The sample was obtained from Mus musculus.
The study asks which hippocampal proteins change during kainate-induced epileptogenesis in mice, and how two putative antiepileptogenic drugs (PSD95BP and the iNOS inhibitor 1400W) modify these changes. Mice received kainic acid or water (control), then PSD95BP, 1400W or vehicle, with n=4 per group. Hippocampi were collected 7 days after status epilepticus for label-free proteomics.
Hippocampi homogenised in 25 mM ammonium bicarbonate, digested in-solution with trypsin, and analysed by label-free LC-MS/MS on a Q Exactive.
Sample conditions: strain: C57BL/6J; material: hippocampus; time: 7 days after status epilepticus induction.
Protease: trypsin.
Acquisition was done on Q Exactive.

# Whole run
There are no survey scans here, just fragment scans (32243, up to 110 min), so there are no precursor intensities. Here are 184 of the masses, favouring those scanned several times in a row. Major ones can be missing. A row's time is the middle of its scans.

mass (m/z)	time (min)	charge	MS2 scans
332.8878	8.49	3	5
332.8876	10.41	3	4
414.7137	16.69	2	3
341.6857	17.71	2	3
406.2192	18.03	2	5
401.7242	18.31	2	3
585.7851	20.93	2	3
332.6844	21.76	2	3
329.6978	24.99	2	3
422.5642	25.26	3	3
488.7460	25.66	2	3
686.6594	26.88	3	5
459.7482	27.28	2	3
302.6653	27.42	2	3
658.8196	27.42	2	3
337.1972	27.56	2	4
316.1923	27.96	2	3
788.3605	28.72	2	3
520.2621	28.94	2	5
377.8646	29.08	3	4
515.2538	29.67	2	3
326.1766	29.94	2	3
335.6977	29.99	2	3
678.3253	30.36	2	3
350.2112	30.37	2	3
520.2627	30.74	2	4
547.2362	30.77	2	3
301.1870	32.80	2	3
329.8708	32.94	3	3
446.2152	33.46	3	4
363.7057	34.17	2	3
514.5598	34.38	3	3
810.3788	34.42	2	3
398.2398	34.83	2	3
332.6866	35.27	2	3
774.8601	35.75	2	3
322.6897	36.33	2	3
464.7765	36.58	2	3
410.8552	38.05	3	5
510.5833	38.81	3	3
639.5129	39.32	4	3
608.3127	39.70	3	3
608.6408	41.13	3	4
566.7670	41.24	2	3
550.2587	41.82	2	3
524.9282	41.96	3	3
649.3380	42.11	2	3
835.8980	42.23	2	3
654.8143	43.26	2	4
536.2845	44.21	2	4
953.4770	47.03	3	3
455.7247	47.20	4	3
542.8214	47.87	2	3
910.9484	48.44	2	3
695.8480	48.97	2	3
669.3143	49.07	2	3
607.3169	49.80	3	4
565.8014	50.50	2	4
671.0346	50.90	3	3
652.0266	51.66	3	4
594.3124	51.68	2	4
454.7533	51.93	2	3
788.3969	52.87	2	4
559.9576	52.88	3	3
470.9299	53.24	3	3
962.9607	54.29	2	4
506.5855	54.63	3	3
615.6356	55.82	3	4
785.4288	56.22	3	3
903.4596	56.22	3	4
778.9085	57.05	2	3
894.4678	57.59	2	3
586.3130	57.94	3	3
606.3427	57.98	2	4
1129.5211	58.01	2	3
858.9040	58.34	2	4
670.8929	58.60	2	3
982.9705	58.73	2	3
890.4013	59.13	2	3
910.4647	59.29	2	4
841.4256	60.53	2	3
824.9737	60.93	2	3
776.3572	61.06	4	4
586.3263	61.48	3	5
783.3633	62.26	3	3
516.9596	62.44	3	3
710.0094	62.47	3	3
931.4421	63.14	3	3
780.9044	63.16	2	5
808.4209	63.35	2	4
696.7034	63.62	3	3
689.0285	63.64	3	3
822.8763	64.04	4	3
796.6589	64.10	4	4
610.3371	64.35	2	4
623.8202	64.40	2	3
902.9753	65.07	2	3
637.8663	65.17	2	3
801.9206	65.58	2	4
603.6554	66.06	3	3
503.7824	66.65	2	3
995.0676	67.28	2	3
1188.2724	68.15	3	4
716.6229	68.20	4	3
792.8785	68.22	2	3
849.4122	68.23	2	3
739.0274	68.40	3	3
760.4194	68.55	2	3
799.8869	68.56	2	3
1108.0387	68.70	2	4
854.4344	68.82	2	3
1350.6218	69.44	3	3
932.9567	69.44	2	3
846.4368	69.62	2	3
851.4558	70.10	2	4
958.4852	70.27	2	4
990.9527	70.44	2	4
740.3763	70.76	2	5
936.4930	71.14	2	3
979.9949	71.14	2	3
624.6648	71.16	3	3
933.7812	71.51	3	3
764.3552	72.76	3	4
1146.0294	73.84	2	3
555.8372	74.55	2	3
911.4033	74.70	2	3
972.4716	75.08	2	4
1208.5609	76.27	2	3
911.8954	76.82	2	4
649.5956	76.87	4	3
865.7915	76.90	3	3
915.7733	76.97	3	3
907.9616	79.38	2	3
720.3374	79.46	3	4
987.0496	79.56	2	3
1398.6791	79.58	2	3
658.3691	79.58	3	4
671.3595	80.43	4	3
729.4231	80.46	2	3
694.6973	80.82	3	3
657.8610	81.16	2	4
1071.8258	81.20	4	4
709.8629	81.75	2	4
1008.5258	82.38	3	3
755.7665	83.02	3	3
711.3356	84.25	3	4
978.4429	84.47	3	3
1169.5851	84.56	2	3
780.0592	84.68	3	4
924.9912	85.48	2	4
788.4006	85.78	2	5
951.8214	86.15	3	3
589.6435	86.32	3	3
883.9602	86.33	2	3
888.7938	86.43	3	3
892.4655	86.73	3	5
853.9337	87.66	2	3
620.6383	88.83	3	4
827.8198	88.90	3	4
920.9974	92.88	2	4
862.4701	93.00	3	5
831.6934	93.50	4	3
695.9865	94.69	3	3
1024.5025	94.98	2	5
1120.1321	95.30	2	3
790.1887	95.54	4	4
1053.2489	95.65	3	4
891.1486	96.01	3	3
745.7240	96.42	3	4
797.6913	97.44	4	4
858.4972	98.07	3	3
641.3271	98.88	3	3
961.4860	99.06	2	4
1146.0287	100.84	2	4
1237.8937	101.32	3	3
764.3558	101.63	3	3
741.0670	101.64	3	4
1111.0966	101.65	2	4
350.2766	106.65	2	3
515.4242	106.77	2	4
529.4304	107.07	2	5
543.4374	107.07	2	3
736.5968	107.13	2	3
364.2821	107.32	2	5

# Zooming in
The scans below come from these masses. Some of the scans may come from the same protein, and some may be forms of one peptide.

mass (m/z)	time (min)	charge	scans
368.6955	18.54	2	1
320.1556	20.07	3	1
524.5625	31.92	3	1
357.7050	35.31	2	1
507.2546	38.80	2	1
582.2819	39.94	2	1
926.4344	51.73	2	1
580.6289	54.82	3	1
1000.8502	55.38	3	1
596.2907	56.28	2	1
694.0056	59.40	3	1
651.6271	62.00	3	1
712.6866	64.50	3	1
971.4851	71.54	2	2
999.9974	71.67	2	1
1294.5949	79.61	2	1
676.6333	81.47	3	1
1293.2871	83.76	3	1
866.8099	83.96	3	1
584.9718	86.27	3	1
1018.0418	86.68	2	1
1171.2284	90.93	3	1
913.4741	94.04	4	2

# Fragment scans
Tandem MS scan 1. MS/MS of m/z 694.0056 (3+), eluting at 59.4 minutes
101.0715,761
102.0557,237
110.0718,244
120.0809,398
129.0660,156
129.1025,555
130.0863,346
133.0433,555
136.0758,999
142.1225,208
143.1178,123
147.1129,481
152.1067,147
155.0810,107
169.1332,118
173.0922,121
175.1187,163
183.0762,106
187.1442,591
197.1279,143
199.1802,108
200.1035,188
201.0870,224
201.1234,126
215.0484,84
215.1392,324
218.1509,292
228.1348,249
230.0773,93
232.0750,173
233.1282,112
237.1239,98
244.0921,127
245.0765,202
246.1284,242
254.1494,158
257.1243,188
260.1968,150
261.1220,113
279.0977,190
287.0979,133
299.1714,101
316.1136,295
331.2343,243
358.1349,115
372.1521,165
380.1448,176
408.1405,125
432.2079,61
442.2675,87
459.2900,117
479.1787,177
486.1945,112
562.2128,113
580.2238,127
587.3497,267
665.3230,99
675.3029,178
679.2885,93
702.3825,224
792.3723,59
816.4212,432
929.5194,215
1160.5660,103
Proposed sequence: LTYDEAVQAC[Carbamidomethyl]LNDGAQIAK
P(correct): 99%
Could also be: none found
From: Hyaluronan and proteoglycan link protein 1 (Hapln1, Q9QUP5)
Matched peaks:
y1	147.11
y2	218.15
y3	331.23
y4	459.29
y6	587.35
y7	702.38
y8	816.42
y9	929.52
y11	1160.57
b2	215.14
b7	792.37
y1-H2O	129.10
y1-NH3	130.09
y2-NH3	201.12
y4-NH3	442.27
b2-H2O	197.13
b6-H2O	675.30
a2	187.14
int DGA	244.09
int GAQ	257.12
int NDG	287.10
int AVQ	299.17
int DEA	316.11
int NDGA	358.13
int DGAQ	372.15
int TYD	380.14
int YDE	408.14
int YDEA	479.18
imm. Q	101.07
imm. E	102.06
imm. C(cam)	133.04
imm. Y	136.08

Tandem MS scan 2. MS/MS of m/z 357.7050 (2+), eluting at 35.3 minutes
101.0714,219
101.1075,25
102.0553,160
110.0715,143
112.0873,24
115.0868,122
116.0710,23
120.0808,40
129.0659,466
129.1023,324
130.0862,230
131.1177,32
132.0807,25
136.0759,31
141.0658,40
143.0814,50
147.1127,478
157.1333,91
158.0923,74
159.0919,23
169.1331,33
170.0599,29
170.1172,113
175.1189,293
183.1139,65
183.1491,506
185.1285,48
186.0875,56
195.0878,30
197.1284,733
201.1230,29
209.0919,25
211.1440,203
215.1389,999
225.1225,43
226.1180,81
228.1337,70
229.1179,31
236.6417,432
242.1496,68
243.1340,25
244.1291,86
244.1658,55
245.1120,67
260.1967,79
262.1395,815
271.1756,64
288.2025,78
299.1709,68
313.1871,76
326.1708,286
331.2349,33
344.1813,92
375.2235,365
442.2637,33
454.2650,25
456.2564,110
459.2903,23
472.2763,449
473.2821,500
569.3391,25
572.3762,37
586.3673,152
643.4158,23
Proposed sequence: no confident match

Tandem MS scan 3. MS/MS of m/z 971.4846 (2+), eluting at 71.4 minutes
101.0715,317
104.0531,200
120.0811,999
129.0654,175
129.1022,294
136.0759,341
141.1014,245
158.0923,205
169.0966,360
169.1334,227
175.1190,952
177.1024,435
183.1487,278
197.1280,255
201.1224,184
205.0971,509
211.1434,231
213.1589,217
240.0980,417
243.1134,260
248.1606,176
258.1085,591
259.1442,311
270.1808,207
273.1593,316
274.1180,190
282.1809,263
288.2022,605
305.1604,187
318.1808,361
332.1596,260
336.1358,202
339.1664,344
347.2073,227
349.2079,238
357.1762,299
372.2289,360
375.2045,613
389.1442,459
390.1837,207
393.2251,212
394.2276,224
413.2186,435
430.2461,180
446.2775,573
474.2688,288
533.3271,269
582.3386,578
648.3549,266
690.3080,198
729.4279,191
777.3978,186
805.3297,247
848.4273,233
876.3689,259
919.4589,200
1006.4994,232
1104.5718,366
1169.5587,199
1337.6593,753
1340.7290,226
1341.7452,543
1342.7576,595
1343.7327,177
Proposed sequence: GFLGVMPAYSAAEDALTTK
P(correct): 99%
Could also be: none found
From: Ketimine reductase mu-crystallin (Crym, O54983)
Matched peaks:
y2	248.16
y3	349.21
y5	533.33
y6	648.35
y7	777.40
y8	848.43
y9	919.46
y10	1006.50
y11	1169.56
y13	1337.66
b2	205.10
b3	318.18
b4	375.20
b5	474.27
y1-H2O	129.10
a2	177.10
a4	347.21
a5	446.28
int LGV	270.18
int PAY	332.16
imm. M	104.05
imm. F	120.08
imm. Y	136.08

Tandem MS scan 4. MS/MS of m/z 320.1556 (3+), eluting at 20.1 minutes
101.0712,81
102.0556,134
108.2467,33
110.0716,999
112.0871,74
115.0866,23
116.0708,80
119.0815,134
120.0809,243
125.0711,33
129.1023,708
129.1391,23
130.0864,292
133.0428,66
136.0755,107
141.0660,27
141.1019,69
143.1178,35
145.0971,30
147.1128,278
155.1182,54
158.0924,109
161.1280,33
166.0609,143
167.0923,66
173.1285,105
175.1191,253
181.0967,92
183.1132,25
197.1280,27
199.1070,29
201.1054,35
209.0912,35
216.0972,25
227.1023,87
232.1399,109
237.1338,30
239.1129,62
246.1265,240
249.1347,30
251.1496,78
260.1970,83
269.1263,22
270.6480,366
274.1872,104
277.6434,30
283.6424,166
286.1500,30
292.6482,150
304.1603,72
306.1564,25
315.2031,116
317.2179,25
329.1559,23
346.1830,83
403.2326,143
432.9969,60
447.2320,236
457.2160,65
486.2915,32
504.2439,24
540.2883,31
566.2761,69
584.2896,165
Proposed sequence: TC[Carbamidomethyl]IHTNGR
P(correct): 99%
Could also be: none found
From: Cathepsin B (Ctsb, P10605)
Matched peaks:
y1	175.12
y2	232.14
y3	346.18
y4	447.23
y5	584.29
y5++	292.65
y1-NH3	158.09
y3-NH3	329.16
y5-H2O	566.28
y5-H2O++	283.64
imm. H	110.07
imm. R-NH3	112.09
imm. C(cam)	133.04

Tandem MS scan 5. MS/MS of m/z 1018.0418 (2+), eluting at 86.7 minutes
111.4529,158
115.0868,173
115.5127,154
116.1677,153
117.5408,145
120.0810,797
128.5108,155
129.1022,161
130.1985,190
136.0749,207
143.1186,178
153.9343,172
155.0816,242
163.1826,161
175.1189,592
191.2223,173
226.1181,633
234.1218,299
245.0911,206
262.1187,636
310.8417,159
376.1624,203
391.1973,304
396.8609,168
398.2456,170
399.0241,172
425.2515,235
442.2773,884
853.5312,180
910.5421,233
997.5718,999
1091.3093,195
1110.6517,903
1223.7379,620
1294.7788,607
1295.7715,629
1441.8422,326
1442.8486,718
Proposed sequence: NFNSMFAIISGLNLAPVAR
P(correct): 99%
Could also be: none found
From: Rap guanine nucleotide exchange factor 2 (Rapgef2, Q8CHG7)
Matched peaks:
y1	175.12
y4	442.28
y8	853.53
y9	910.54
y10	997.57
y11	1110.65
y12	1223.74
y13	1294.78
y14	1441.84
b2	262.12
b3	376.16
y4-NH3	425.25
b2-NH3	245.09
a2	234.12
imm. F	120.08
y13 iso1	1295.77

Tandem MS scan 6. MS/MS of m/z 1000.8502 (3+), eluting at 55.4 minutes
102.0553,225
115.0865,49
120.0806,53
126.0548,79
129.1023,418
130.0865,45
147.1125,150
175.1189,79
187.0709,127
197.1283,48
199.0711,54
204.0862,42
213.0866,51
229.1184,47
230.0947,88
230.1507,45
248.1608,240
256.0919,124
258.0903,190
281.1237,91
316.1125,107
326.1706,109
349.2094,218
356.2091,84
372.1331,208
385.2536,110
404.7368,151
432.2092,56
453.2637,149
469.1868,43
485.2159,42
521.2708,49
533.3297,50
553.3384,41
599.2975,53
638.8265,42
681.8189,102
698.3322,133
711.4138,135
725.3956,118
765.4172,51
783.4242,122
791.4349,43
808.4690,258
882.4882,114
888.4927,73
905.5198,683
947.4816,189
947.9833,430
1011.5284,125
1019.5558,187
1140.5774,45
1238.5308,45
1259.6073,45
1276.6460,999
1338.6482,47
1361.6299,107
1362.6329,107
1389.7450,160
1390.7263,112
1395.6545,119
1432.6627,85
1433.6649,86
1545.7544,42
Proposed sequence: ETVKPVEVEEGESVVLPC[Carbamidomethyl]NPPPSAAPLR
P(correct): 90%
Could also be: none found
From: a variant or close relative of Neural cell adhesion molecule L1 (L1cam, P11627)
Matched peaks:
y1	175.12
y3	385.25
y7	711.41
y7++	356.21
y8	808.47
y8++	404.74
y9	905.52
y9++	453.26
y10	1019.56
y12	1276.65
y12++	638.83
b7	783.42
b8	882.49
b9	1011.53
b10	1140.58
b11++	599.30
y8-NH3	791.43
y9-NH3	888.49
b2-H2O	213.09
b7-H2O	765.42
b13-H2O	1395.65
b13-H2O++	698.33
a1	102.06
int EG	187.07
int PV	197.13
int VE	229.12
int PC[Carbamidomethyl]-CO	230.09
int PC[Carbamidomethyl]	258.09
int EEG	316.11
int PVE	326.17
int PC[Carbamidomethyl]N	372.13
int PC[Carbamidomethyl]NP	469.19
int LPC[Carbamidomethyl]N	485.22
int PPPSAA	521.27

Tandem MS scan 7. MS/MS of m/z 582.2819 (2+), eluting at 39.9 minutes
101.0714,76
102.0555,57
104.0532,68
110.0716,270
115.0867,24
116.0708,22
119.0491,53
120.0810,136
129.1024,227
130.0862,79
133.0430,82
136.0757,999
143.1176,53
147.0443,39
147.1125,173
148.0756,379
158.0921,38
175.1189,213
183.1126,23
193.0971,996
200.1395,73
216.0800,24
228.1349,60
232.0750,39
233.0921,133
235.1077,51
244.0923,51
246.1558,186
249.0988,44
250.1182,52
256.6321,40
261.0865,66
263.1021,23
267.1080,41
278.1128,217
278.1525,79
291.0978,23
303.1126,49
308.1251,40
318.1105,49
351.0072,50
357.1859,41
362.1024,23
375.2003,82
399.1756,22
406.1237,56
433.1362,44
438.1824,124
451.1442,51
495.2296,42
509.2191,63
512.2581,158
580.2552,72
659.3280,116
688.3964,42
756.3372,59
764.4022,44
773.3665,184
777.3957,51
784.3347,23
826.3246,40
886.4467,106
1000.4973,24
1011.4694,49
Proposed sequence: YNLNFHEAR
P(correct): 99%
Could also be: none found
From: Hyaluronan and proteoglycan link protein 1 (Hapln1, Q9QUP5)
Matched peaks:
y1	175.12
y2	246.16
y3	375.20
y4	512.26
y4++	256.63
y5	659.33
y6	773.37
y7	886.45
y8	1000.50
b2	278.11
b8++	495.23
y1-NH3	158.09
y3-H2O	357.19
y6-NH3	756.34
b2-NH3	261.09
a2	250.12
int NL-CO	200.14
int NL	228.13
int HE-H2O	249.10
int HE	267.11
int NFH	399.18
imm. E	102.06
imm. H	110.07
imm. F	120.08
imm. Y	136.08

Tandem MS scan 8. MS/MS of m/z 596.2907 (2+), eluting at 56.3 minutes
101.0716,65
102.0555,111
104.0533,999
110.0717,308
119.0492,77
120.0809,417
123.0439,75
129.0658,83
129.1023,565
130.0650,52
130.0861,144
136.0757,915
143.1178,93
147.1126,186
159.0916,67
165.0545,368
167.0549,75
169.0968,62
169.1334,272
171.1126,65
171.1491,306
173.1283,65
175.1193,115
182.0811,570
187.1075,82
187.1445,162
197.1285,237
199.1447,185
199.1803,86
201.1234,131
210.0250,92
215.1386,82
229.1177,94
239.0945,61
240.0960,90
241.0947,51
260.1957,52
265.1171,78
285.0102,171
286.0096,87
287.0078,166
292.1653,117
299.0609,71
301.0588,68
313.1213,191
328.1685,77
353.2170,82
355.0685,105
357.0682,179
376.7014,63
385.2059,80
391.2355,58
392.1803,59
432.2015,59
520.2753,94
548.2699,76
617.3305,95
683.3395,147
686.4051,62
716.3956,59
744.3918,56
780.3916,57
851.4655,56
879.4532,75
Proposed sequence: YKVEYPVMY
P(correct): 99%
Could also be: none found
From: Glutathione S-transferase 3, mitochondrial (Mgst3, Q9CPU4)
Matched peaks:
y1	182.08
y2	313.12
b2	292.17
b3	391.24
b4	520.28
b5	683.34
b6	780.39
b7	879.45
a7	851.47
int PVM	328.17
int VEY	392.18
imm. E	102.06
imm. M	104.05
imm. Y	136.08

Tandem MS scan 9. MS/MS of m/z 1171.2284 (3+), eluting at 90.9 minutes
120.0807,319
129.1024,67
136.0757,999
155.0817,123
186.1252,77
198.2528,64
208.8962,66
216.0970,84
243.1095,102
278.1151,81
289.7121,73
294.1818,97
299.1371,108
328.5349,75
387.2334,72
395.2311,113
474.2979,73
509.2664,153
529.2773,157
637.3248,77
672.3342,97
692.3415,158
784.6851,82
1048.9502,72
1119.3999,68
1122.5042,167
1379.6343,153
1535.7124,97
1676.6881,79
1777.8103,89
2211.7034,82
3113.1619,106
Proposed sequence: VSYYNQATPGFLNYVTTNVSGLSSEFYNTFK
P(correct): 60%
Could also be: none found
From: Acyl-coenzyme A thioesterase 11 (Acot11, Q8VHQ9), if the peptide is right
Matched peaks:
y2	294.18
y3	395.23
y4	509.27
y5	672.33
y9	1122.50
y12	1379.63
y1-H2O	129.10
y16-NH3	1777.81
int PG	155.08
int TN	216.10
int NQ	243.11
int YN	278.12
int PGFLN	529.28
int PGFLNY	692.34
imm. F	120.08
imm. Y	136.08

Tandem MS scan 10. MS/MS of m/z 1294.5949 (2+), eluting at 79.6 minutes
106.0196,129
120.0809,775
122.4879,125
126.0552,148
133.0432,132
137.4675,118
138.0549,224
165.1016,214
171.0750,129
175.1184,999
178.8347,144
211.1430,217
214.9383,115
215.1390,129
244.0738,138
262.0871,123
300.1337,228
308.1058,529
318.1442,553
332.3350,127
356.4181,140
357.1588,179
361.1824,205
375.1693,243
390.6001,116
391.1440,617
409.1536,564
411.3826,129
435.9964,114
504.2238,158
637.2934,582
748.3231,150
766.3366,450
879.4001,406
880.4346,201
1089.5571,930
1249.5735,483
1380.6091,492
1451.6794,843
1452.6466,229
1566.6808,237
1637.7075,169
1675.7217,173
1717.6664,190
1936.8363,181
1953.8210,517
Proposed sequence: FC[Carbamidomethyl]TLLGGTTADAMC[Carbamidomethyl]PILEFEADR
P(correct): 99%
Could also be: none found
From: V-type proton ATPase subunit d 1 (Atp6v0d1, P51863)
Matched peaks:
y1	175.12
y3	361.18
y5	637.29
y6	766.34
y9	1089.56
y10	1249.57
y13	1566.68
b2	308.11
b3	409.15
y6-H2O	748.32
y18-NH3	1936.84
b3-H2O	391.14
b4-H2O	504.22
int PI	211.14
int TL	215.14
int C[Carbamidomethyl]T-H2O	244.07
int C[Carbamidomethyl]T	262.09
int C[Carbamidomethyl]TL-H2O	357.16
int C[Carbamidomethyl]TL	375.17
imm. F	120.08
imm. C(cam)	133.04

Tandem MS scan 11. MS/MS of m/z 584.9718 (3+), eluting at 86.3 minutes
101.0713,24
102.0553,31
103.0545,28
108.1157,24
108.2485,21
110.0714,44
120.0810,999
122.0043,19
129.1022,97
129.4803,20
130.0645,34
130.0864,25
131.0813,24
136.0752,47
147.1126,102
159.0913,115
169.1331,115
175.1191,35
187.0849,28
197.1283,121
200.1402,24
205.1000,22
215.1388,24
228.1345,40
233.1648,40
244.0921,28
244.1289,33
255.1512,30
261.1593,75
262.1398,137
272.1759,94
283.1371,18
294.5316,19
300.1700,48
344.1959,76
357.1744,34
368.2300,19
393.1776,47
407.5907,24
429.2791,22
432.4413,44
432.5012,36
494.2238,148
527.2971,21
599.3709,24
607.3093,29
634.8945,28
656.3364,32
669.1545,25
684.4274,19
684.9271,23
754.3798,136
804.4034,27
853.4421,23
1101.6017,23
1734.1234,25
Proposed sequence: WLLNEFPVFITMDK
P(correct): 99%
Could also be: none found
From: Contactin-1 (Cntn1, P12960)
Matched peaks:
y1	147.11
y2	262.14
y3	393.18
y4	494.22
y5	607.31
y6	754.38
y7	853.44
b2	300.17
b4	527.30
b5	656.34
y1-H2O	129.10
y1-NH3	130.09
y2-H2O	244.13
a2	272.18
int PV-CO	169.13
int PV	197.13
int LN-CO	200.14
int IT	215.14
int LN	228.13
int FI-CO	233.16
int NE	244.09
int FI	261.16
int FPV	344.20
int LNE	357.17
imm. E	102.06
imm. F	120.08
imm. W	159.09

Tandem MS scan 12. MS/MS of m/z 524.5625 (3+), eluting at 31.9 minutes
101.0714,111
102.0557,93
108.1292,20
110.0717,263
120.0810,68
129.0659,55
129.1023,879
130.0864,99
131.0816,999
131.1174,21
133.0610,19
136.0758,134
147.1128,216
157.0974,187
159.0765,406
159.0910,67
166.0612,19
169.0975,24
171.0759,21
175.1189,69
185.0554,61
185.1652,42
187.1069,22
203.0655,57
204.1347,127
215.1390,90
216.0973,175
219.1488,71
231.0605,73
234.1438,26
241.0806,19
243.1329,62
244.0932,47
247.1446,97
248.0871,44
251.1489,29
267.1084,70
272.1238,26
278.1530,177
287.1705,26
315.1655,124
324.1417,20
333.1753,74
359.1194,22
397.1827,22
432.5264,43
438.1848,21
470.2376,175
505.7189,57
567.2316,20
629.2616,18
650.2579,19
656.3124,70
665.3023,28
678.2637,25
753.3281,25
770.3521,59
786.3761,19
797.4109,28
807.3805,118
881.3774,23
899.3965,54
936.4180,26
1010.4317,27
Proposed sequence: SAGVDDQENWHEGK
P(correct): 99%
Could also be: none found
From: Cytosol aminopeptidase (Lap3, Q9CPY7)
Matched peaks:
y1	147.11
y2	204.13
y3	333.18
y4	470.24
y5	656.31
y6	770.35
y7	899.40
y10++	629.26
b2	159.08
b3	216.10
b4	315.17
y1-H2O	129.10
y1-NH3	130.09
y2-NH3	187.11
y6-NH3	753.33
y7-H2O	881.38
y8-NH3	1010.43
y8-NH3++	505.72
a2	131.08
a4	287.17
int AG	129.07
int GV	157.10
int DD-CO	203.07
int DD	231.06
int DQ	244.09
int HE	267.11
int GVD	272.12
int DDQ	359.12
int NWH	438.18
int ENWH	567.23
imm. Q	101.07
imm. E	102.06
imm. H	110.07
imm. W	159.09

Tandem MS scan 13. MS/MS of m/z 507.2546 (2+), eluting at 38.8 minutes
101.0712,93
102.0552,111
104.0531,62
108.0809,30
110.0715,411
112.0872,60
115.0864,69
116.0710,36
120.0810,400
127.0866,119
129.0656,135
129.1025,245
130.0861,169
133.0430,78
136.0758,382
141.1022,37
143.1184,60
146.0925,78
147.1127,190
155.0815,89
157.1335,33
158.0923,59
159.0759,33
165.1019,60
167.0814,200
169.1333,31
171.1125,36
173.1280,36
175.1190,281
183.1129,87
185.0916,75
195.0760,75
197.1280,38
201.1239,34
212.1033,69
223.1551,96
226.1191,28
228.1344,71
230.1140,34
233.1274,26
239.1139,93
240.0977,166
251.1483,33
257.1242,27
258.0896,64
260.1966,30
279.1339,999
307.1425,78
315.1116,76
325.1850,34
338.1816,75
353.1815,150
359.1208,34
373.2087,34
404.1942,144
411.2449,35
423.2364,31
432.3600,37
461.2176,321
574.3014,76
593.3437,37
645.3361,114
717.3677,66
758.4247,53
Proposed sequence: [Gln->pyro-Glu]-QQLSIGPC[Carbamidomethyl]K
P(correct): 90%
Could also be: none found
From: Arf-GAP with GTPase, ANK repeat and PH domain-containing protein 1 (Agap1, Q8BXK8)
Matched peaks:
y1	147.11
y2	307.14
y3	404.19
y4	461.22
y5	574.30
b2	240.10
b3	353.18
y1-H2O	129.10
y1-NH3	130.09
a2	212.10
a3	325.19
imm. Q	101.07
imm. C(cam)	133.04

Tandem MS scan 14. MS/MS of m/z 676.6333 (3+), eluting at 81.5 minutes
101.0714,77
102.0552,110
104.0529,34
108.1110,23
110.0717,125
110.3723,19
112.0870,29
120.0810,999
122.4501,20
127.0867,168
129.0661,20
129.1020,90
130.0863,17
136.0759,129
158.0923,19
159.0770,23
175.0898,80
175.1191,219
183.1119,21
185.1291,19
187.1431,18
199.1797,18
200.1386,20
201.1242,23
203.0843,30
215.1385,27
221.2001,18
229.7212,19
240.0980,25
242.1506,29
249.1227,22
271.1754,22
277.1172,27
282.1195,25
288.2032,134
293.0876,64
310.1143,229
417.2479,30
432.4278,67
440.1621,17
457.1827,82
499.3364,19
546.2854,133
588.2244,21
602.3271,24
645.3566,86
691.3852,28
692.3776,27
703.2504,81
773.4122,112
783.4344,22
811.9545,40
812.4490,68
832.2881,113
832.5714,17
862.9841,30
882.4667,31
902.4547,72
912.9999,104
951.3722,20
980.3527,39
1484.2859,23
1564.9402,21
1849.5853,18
Proposed sequence: [Carbamidomethyl]-DHFMDEFFEQVEEIR
P(correct): 60%
Could also be: DH[Carbamidomethyl]FMDEFFEQVEEIR (10%)
From: Syntaxin-1B (Stx1b, P61264), if the peptide is right
Matched peaks, assuming the first:
y1	175.12
y2	288.20
y3	417.25
y4	546.29
y5	645.36
y6	773.41
y7	902.45
b2	310.11
b3	457.18
b4	588.22
b5	703.25
b6	832.29
y1-NH3	158.09
y2-NH3	271.18
a2	282.12
int EF-CO	249.12
int EF	277.12
imm. Q	101.07
imm. E	102.06
imm. M	104.05
imm. H	110.07
imm. R-NH3	112.09
imm. F	120.08

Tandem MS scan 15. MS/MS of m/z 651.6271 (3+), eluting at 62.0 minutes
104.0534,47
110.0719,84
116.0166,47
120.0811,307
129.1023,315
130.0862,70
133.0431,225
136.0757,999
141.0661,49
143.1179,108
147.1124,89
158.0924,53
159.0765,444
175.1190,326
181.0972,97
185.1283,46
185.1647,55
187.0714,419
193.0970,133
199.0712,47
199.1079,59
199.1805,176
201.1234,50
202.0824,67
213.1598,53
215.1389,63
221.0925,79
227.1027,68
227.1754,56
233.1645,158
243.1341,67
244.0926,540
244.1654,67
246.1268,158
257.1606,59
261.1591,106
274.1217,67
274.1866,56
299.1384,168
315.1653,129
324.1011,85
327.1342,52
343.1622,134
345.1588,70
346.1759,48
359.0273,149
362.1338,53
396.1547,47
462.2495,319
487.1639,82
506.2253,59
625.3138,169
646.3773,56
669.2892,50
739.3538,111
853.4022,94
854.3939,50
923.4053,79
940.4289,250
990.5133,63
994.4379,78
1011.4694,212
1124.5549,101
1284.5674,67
Proposed sequence: DAGVYYC[Carbamidomethyl]LASNNYGMVR
P(correct): 99%
Could also be: none found
From: Contactin-1 (Cntn1, P12960)
Matched peaks:
y1	175.12
y2	274.19
y4	462.25
y5	625.31
y6	739.35
y7	853.40
y8	940.43
y9	1011.47
y10	1124.55
b2	187.07
b3	244.09
b4	343.16
b5	506.23
b6	669.29
y1-NH3	158.09
y2-NH3	257.16
y8-NH3	923.41
y9-NH3	994.44
a2	159.08
a4	315.17
int LA	185.13
int YG-CO	193.10
int SN	202.08
int YG	221.09
int C[Carbamidomethyl]L-CO	246.13
int C[Carbamidomethyl]L	274.12
int YY-CO	299.14
int YC[Carbamidomethyl]	324.10
int YY	327.13
int C[Carbamidomethyl]LA	345.16
int YYC[Carbamidomethyl]	487.16
imm. M	104.05
imm. C(cam)	133.04
imm. Y	136.08

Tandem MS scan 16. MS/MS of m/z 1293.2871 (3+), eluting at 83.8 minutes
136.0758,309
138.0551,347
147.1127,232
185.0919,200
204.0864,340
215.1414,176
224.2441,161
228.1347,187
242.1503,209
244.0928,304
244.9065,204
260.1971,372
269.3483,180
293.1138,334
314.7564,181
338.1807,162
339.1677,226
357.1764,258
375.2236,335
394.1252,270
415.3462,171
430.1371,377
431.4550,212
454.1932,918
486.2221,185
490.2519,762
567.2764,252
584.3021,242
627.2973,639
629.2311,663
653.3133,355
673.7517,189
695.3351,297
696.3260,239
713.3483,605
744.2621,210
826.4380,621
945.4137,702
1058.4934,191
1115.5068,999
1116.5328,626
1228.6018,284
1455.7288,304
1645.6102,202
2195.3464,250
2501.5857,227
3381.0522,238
Proposed sequence: QVQDLELPSVEVDPC[Carbamidomethyl]GDAQAAAEGAVLGLYEYDDLK
P(correct): 90%
Could also be: none found
From: Cytosol aminopeptidase (Lap3, Q9CPY7)
Matched peaks:
y1	147.11
y2	260.20
y3	375.22
y4	490.25
y5	653.31
y7	945.41
y8	1058.49
y9	1115.51
y10	1228.60
y13	1455.73
b2	228.13
b5	584.30
b6	713.35
b7	826.44
b3-H2O	338.18
b3-NH3	339.17
b4-NH3	454.19
b5-NH3	567.28
b6-H2O	695.34
b6-NH3	696.33
int PS	185.09
int QD	244.09
int YE	293.11
int QDL	357.18
int YDD	394.13
int DPC[Carbamidomethyl]G	430.14
int QDLE	486.22
int PSVEVD	627.30
int PC[Carbamidomethyl]GDAQ	629.23
imm. Y	136.08

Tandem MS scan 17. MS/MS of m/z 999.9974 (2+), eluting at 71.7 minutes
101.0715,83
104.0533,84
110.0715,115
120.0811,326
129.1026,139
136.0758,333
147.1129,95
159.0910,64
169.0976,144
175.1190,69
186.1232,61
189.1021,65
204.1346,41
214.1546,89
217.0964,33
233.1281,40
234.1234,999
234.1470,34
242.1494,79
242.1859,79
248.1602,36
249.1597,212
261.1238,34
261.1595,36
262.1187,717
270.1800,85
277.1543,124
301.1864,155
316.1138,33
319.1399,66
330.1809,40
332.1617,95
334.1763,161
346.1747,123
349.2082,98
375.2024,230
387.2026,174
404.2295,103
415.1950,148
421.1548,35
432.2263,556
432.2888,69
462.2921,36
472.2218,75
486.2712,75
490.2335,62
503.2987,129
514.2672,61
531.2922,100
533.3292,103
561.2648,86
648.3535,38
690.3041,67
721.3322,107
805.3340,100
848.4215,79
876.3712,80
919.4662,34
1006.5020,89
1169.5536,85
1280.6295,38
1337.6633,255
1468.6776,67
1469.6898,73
Compared with scan 3, this peptide measures about 57.03 Da heavier. Recurring here: that scan's y2, y3, y5, y6, y9, y10, y11 and y13. Shifted by that mass: scan 3's b2 to 262.12, b3 to 375.20, b4 to 432.23, b5 to 531.29.
Proposed sequence: [Carbamidomethyl]-GFLGVMPAYSAAEDALTTK
P(correct): 70%
Could also be: none found
From: Ketimine reductase mu-crystallin (Crym, O54983), if the peptide is right
Matched peaks:
y1	147.11
y2	248.16
y3	349.21
y4	462.29
y5	533.33
y6	648.35
y9	919.47
y10	1006.50
y11	1169.55
y13	1337.66
b2	262.12
b3	375.20
b4	432.23
b5	531.29
y1-H2O	129.10
a2	234.12
a4	404.23
a5	503.30
int PA	169.10
int FL	261.16
int LGV	270.18
int AED	316.11
int PAY	332.16
int PAYSAA	561.26
imm. M	104.05
imm. F	120.08
imm. Y	136.08

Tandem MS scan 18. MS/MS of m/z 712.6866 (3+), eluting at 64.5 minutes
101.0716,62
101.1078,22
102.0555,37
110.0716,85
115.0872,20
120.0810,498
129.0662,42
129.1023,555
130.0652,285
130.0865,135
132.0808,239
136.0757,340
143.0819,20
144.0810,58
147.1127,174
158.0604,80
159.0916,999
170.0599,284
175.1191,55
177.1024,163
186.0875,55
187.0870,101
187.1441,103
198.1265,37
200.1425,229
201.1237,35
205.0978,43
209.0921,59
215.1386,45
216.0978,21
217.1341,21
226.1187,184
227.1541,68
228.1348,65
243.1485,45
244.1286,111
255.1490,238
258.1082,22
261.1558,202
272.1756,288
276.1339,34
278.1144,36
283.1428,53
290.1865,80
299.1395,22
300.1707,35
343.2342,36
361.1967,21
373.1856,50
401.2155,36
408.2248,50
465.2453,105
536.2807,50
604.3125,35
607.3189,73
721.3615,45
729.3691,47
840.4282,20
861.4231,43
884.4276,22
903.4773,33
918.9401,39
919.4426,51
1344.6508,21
Proposed sequence: WLDGFRKWYYNAAGFNK
P(correct): 99%
Could also be: none found
From: Cytochrome b-c1 complex subunit 7 (Uqcrb, Q9D855)
Matched peaks:
y1	147.11
y2	261.16
y3	408.22
y4	465.25
y5	536.28
y6	607.32
y7	721.36
y8	884.43
y14++	861.42
y15++	918.94
b2	300.17
b7	903.48
y1-H2O	129.10
y1-NH3	130.09
y2-NH3	244.13
y11-NH3	1344.65
a2	272.18
int AG-CO	101.07
int AA-CO	115.09
int AG	129.07
int AA	143.08
int GF-CO	177.10
int NA	186.09
int GF	205.10
int AGF	276.13
int YN	278.11
int GFR	361.20
imm. K	101.11
imm. F	120.08
imm. Y	136.08
imm. W	159.09
y15++ iso1	919.44

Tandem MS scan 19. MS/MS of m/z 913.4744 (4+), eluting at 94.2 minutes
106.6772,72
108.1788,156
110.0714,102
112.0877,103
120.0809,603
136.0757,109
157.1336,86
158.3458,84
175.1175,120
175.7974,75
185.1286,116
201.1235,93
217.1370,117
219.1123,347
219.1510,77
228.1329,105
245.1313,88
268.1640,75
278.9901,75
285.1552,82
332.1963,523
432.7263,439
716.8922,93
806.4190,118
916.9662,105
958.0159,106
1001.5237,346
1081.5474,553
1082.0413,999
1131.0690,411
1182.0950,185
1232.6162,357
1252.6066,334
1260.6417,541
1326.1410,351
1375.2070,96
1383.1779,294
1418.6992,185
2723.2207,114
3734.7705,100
Proposed sequence: GAVGSLALFALMGTTVC[Carbamidomethyl]SAFQHLGWIRPGLGYGSR
P(correct): 90%
Could also be: none found
From: Glutathione S-transferase 3, mitochondrial (Mgst3, Q9CPU4)
Matched peaks:
y1	175.12
y8	806.42
y17++	958.02
y18++	1001.52
y19++	1081.55
y20++	1131.07
y23++	1260.64
y24++	1326.14
b3	228.13
b4	285.16
int PGL	268.16
int ALF	332.20
imm. H	110.07
imm. R-NH3	112.09
imm. F	120.08
imm. Y	136.08
y19++ iso1	1082.04

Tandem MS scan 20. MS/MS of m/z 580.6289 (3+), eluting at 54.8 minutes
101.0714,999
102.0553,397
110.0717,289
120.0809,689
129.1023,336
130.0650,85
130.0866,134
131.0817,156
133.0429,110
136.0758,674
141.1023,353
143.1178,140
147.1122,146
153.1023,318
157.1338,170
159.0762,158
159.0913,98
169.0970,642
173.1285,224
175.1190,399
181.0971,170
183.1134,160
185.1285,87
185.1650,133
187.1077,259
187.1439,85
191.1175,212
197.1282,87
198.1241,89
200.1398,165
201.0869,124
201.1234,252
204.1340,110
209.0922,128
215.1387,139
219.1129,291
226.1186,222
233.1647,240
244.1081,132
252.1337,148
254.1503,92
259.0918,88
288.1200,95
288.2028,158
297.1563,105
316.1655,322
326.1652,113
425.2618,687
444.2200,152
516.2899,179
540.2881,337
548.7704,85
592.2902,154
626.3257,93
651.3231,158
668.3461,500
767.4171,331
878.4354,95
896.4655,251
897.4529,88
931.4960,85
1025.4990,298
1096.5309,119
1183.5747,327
Proposed sequence: [Carbamidomethyl]-APAFLSAEEVQDHLR
P(correct): 65%
Could also be: none found
From: Ketimine reductase mu-crystallin (Crym, O54983), if the peptide is right
Matched peaks:
y1	175.12
y2	288.20
y3	425.26
y4	540.29
y5	668.35
y6	767.42
y7	896.47
y8	1025.50
y9	1096.53
y9++	548.77
y10	1183.57
y10++	592.29
b2	226.12
b3	297.16
b4	444.22
y5-NH3	651.32
y5-NH3++	326.17
b6-H2O	626.33
a1	101.07
a2	198.12
int SA-CO	131.08
int PA-CO	141.10
int SA	159.08
int PA	169.10
int LS-CO	173.13
int LS-H2O	183.11
int AF-CO	191.12
int AE	201.09
int LS	201.12
int AF	219.11
int EE	259.09
int SAE	288.12
int PAF	316.17
imm. E	102.06
imm. H	110.07
imm. F	120.08

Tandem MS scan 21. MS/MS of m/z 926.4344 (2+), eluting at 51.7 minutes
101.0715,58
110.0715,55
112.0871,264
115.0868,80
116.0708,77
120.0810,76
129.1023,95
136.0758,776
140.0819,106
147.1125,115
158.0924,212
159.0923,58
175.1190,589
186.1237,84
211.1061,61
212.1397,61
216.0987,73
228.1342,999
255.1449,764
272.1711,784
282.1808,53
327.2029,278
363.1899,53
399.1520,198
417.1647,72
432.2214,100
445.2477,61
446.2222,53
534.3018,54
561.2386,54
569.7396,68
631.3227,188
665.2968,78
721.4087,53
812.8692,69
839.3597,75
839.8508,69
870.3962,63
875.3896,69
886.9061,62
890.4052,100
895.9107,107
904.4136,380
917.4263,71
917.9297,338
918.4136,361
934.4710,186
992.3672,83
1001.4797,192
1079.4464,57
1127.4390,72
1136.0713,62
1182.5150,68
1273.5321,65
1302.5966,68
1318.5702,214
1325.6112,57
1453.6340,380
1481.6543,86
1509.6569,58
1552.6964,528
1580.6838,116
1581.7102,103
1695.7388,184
Proposed sequence: INVYYNEATGGNYVPR with a sodium ion in place of a proton (+21.982 Da); the site is not settled
P(correct): 90%
Could also be: none found
From: Tubulin beta-4A chain (Tubb4a, Q9D6F9)
Matched peaks:
y1	175.12
y2	272.17
y4	534.30
y8++	432.22
y9	934.47
y14++	812.87
b2	228.13
b3	327.20
b12	1318.57
b14	1580.68
y1-NH3	158.09
y2-NH3	255.14
y5-NH3	631.32
y11-NH3	1182.52
b2-NH3	211.11
a14	1552.70
precursor-H2O++	917.43
precursor-NH3++	917.93
int TGG	216.10
imm. R-NH3	112.09
imm. Y	136.08

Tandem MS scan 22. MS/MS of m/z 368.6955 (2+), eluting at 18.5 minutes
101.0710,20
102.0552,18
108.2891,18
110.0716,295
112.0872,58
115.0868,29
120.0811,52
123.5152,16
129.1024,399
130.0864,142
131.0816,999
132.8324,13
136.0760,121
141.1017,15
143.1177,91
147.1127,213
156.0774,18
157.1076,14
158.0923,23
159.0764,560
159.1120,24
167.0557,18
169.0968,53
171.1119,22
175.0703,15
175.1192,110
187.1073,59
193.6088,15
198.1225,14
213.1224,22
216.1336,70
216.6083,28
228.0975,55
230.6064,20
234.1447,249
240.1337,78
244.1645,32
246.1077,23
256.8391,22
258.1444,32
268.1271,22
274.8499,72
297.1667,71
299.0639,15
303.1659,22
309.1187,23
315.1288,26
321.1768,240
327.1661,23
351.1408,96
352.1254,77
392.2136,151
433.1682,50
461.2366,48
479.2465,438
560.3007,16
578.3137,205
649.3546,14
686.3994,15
Proposed sequence: SAVSASSK
P(correct): 99%
Could also be: none found
From: Cytochrome b-c1 complex subunit 7 (Uqcrb, Q9D855)
Matched peaks:
y1	147.11
y2	234.14
y3	321.18
y4	392.21
y5	479.25
y6	578.31
y7	649.35
b2	159.08
b3	258.14
y1-H2O	129.10
y1-NH3	130.09
y2-H2O	216.13
y3-H2O	303.17
y5-H2O	461.24
y6-H2O	560.30
b3-H2O	240.13
b4-H2O	327.17
a2	131.08
int AV-CO	143.12
int VS-CO	159.11
int VS-H2O	169.10
int AV	171.11
int SS	175.07
int VS	187.11
int SAS-H2O	228.10
int SAS	246.11

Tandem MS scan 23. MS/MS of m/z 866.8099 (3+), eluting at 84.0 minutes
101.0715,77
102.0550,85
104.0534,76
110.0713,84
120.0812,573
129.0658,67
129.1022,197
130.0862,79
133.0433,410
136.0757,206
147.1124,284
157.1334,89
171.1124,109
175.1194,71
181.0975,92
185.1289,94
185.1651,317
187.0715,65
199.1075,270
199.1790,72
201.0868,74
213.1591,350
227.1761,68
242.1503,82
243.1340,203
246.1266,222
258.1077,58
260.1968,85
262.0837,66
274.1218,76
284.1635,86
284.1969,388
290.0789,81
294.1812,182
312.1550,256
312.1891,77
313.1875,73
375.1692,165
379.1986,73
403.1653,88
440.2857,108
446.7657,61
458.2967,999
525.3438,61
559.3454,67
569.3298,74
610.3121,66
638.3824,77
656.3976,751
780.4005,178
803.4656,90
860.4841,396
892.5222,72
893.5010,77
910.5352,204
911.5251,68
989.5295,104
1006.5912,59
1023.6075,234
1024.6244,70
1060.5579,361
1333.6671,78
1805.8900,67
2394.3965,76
Proposed sequence: LVALQGQSLILEC[Carbamidomethyl]IAEGFPTPTIK
P(correct): 99%
Could also be: none found
From: Neural cell adhesion molecule L1 (L1cam, P11627)
Matched peaks:
y1	147.11
y2	260.20
y4	458.30
y5	559.35
y6	656.40
y7	803.47
y8	860.48
y9	989.53
y10	1060.56
b2	213.16
b3	284.20
b5	525.34
b9	910.54
y1-H2O	129.10
y1-NH3	130.09
y4-H2O	440.29
y6-H2O	638.38
b9-H2O	892.52
b9-NH3	893.50
b10-NH3	1006.59
a2	185.17
int AL-CO	157.13
int VA	171.11
int PT-H2O	181.10
int AL	185.13
int EG	187.07
int PT	199.11
int LI-CO	199.18
int AE	201.09
int LI	227.18
int LQ	242.15
int LE	243.13
int C[Carbamidomethyl]I-CO	246.13
int AEG	258.11
int EC[Carbamidomethyl]-CO	262.08
int C[Carbamidomethyl]I	274.12
int EC[Carbamidomethyl]	290.08
int PTI-H2O	294.18
int PTI	312.19
int ALQ	313.19
int LEC[Carbamidomethyl]	403.17
imm. Q	101.07
imm. E	102.06
imm. F	120.08
imm. C(cam)	133.04

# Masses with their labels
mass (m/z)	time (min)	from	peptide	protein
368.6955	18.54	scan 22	SAVSASSK	Uqcrb
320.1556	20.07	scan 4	TC[Carbamidomethyl]IHTNGR	Ctsb
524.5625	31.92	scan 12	SAGVDDQENWHEGK	Lap3
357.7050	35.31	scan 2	unknown	-
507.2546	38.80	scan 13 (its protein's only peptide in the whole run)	[Gln->pyro-Glu]-QQLSIGPC[Carbamidomethyl]K	Agap1 (rests on one peptide)
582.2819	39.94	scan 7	YNLNFHEAR	Hapln1
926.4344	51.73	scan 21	INVYYNEATGGNYVPR + a sodium ion in place of a proton (+21.982 Da) (site open)	Tubb4a
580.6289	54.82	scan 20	[Carbamidomethyl]-APAFLSAEEVQDHLR (uncertain)	Crym, if the peptide is right
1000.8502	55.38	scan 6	ETVKPVEVEEGESVVLPC[Carbamidomethyl]NPPPSAAPLR	a variant or close relative of L1cam
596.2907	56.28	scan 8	YKVEYPVMY	Mgst3
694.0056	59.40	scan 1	LTYDEAVQAC[Carbamidomethyl]LNDGAQIAK	Hapln1
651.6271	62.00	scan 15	DAGVYYC[Carbamidomethyl]LASNNYGMVR	Cntn1
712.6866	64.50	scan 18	WLDGFRKWYYNAAGFNK	Uqcrb
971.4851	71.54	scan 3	GFLGVMPAYSAAEDALTTK	Crym
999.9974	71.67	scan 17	[Carbamidomethyl]-GFLGVMPAYSAAEDALTTK (uncertain)	Crym, if the peptide is right
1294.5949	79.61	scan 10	FC[Carbamidomethyl]TLLGGTTADAMC[Carbamidomethyl]PILEFEADR	Atp6v0d1
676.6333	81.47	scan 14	[Carbamidomethyl]-DHFMDEFFEQVEEIR (uncertain)	Stx1b, if the peptide is right
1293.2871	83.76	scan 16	QVQDLELPSVEVDPC[Carbamidomethyl]GDAQAAAEGAVLGLYEYDDLK	Lap3
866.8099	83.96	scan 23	LVALQGQSLILEC[Carbamidomethyl]IAEGFPTPTIK	L1cam
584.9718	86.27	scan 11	WLLNEFPVFITMDK	Cntn1
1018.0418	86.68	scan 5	NFNSMFAIISGLNLAPVAR	Rapgef2
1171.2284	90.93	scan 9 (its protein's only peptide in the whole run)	VSYYNQATPGFLNYVTTNVSGLSSEFYNTFK (uncertain)	Acot11, if the peptide is right (rests on one peptide)
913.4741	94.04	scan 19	GAVGSLALFALMGTTVC[Carbamidomethyl]SAFQHLGWIRPGLGYGSR	Mgst3

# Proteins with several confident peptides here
- Scans 1 and 7: 2 peptides of Hyaluronan and proteoglycan link protein 1 (Hapln1, Q9QUP5). These scans cover residues 172-180 and 272-290 of its 356 residues.
- Scans 6 and 23: 2 peptides of Neural cell adhesion molecule L1 (L1cam, P11627) or of its close relatives.
- Scans 8 and 19: 2 peptides of Glutathione S-transferase 3, mitochondrial (Mgst3, Q9CPU4). These scans cover residues 36-44 and 115-149 of its 153 residues.
- Scans 11 and 15: 2 peptides of Contactin-1 (Cntn1, P12960). These scans cover residues 108-124 and 172-185 of its 1020 residues.
- Scans 12 and 16: 2 peptides of Cytosol aminopeptidase (Lap3, Q9CPY7). These scans cover residues 105-118 and 131-166 of its 519 residues.
- Scans 18 and 22: 2 peptides of Cytochrome b-c1 complex subunit 7 (Uqcrb, Q9D855). These scans cover residues 5-29 of its 111 residues.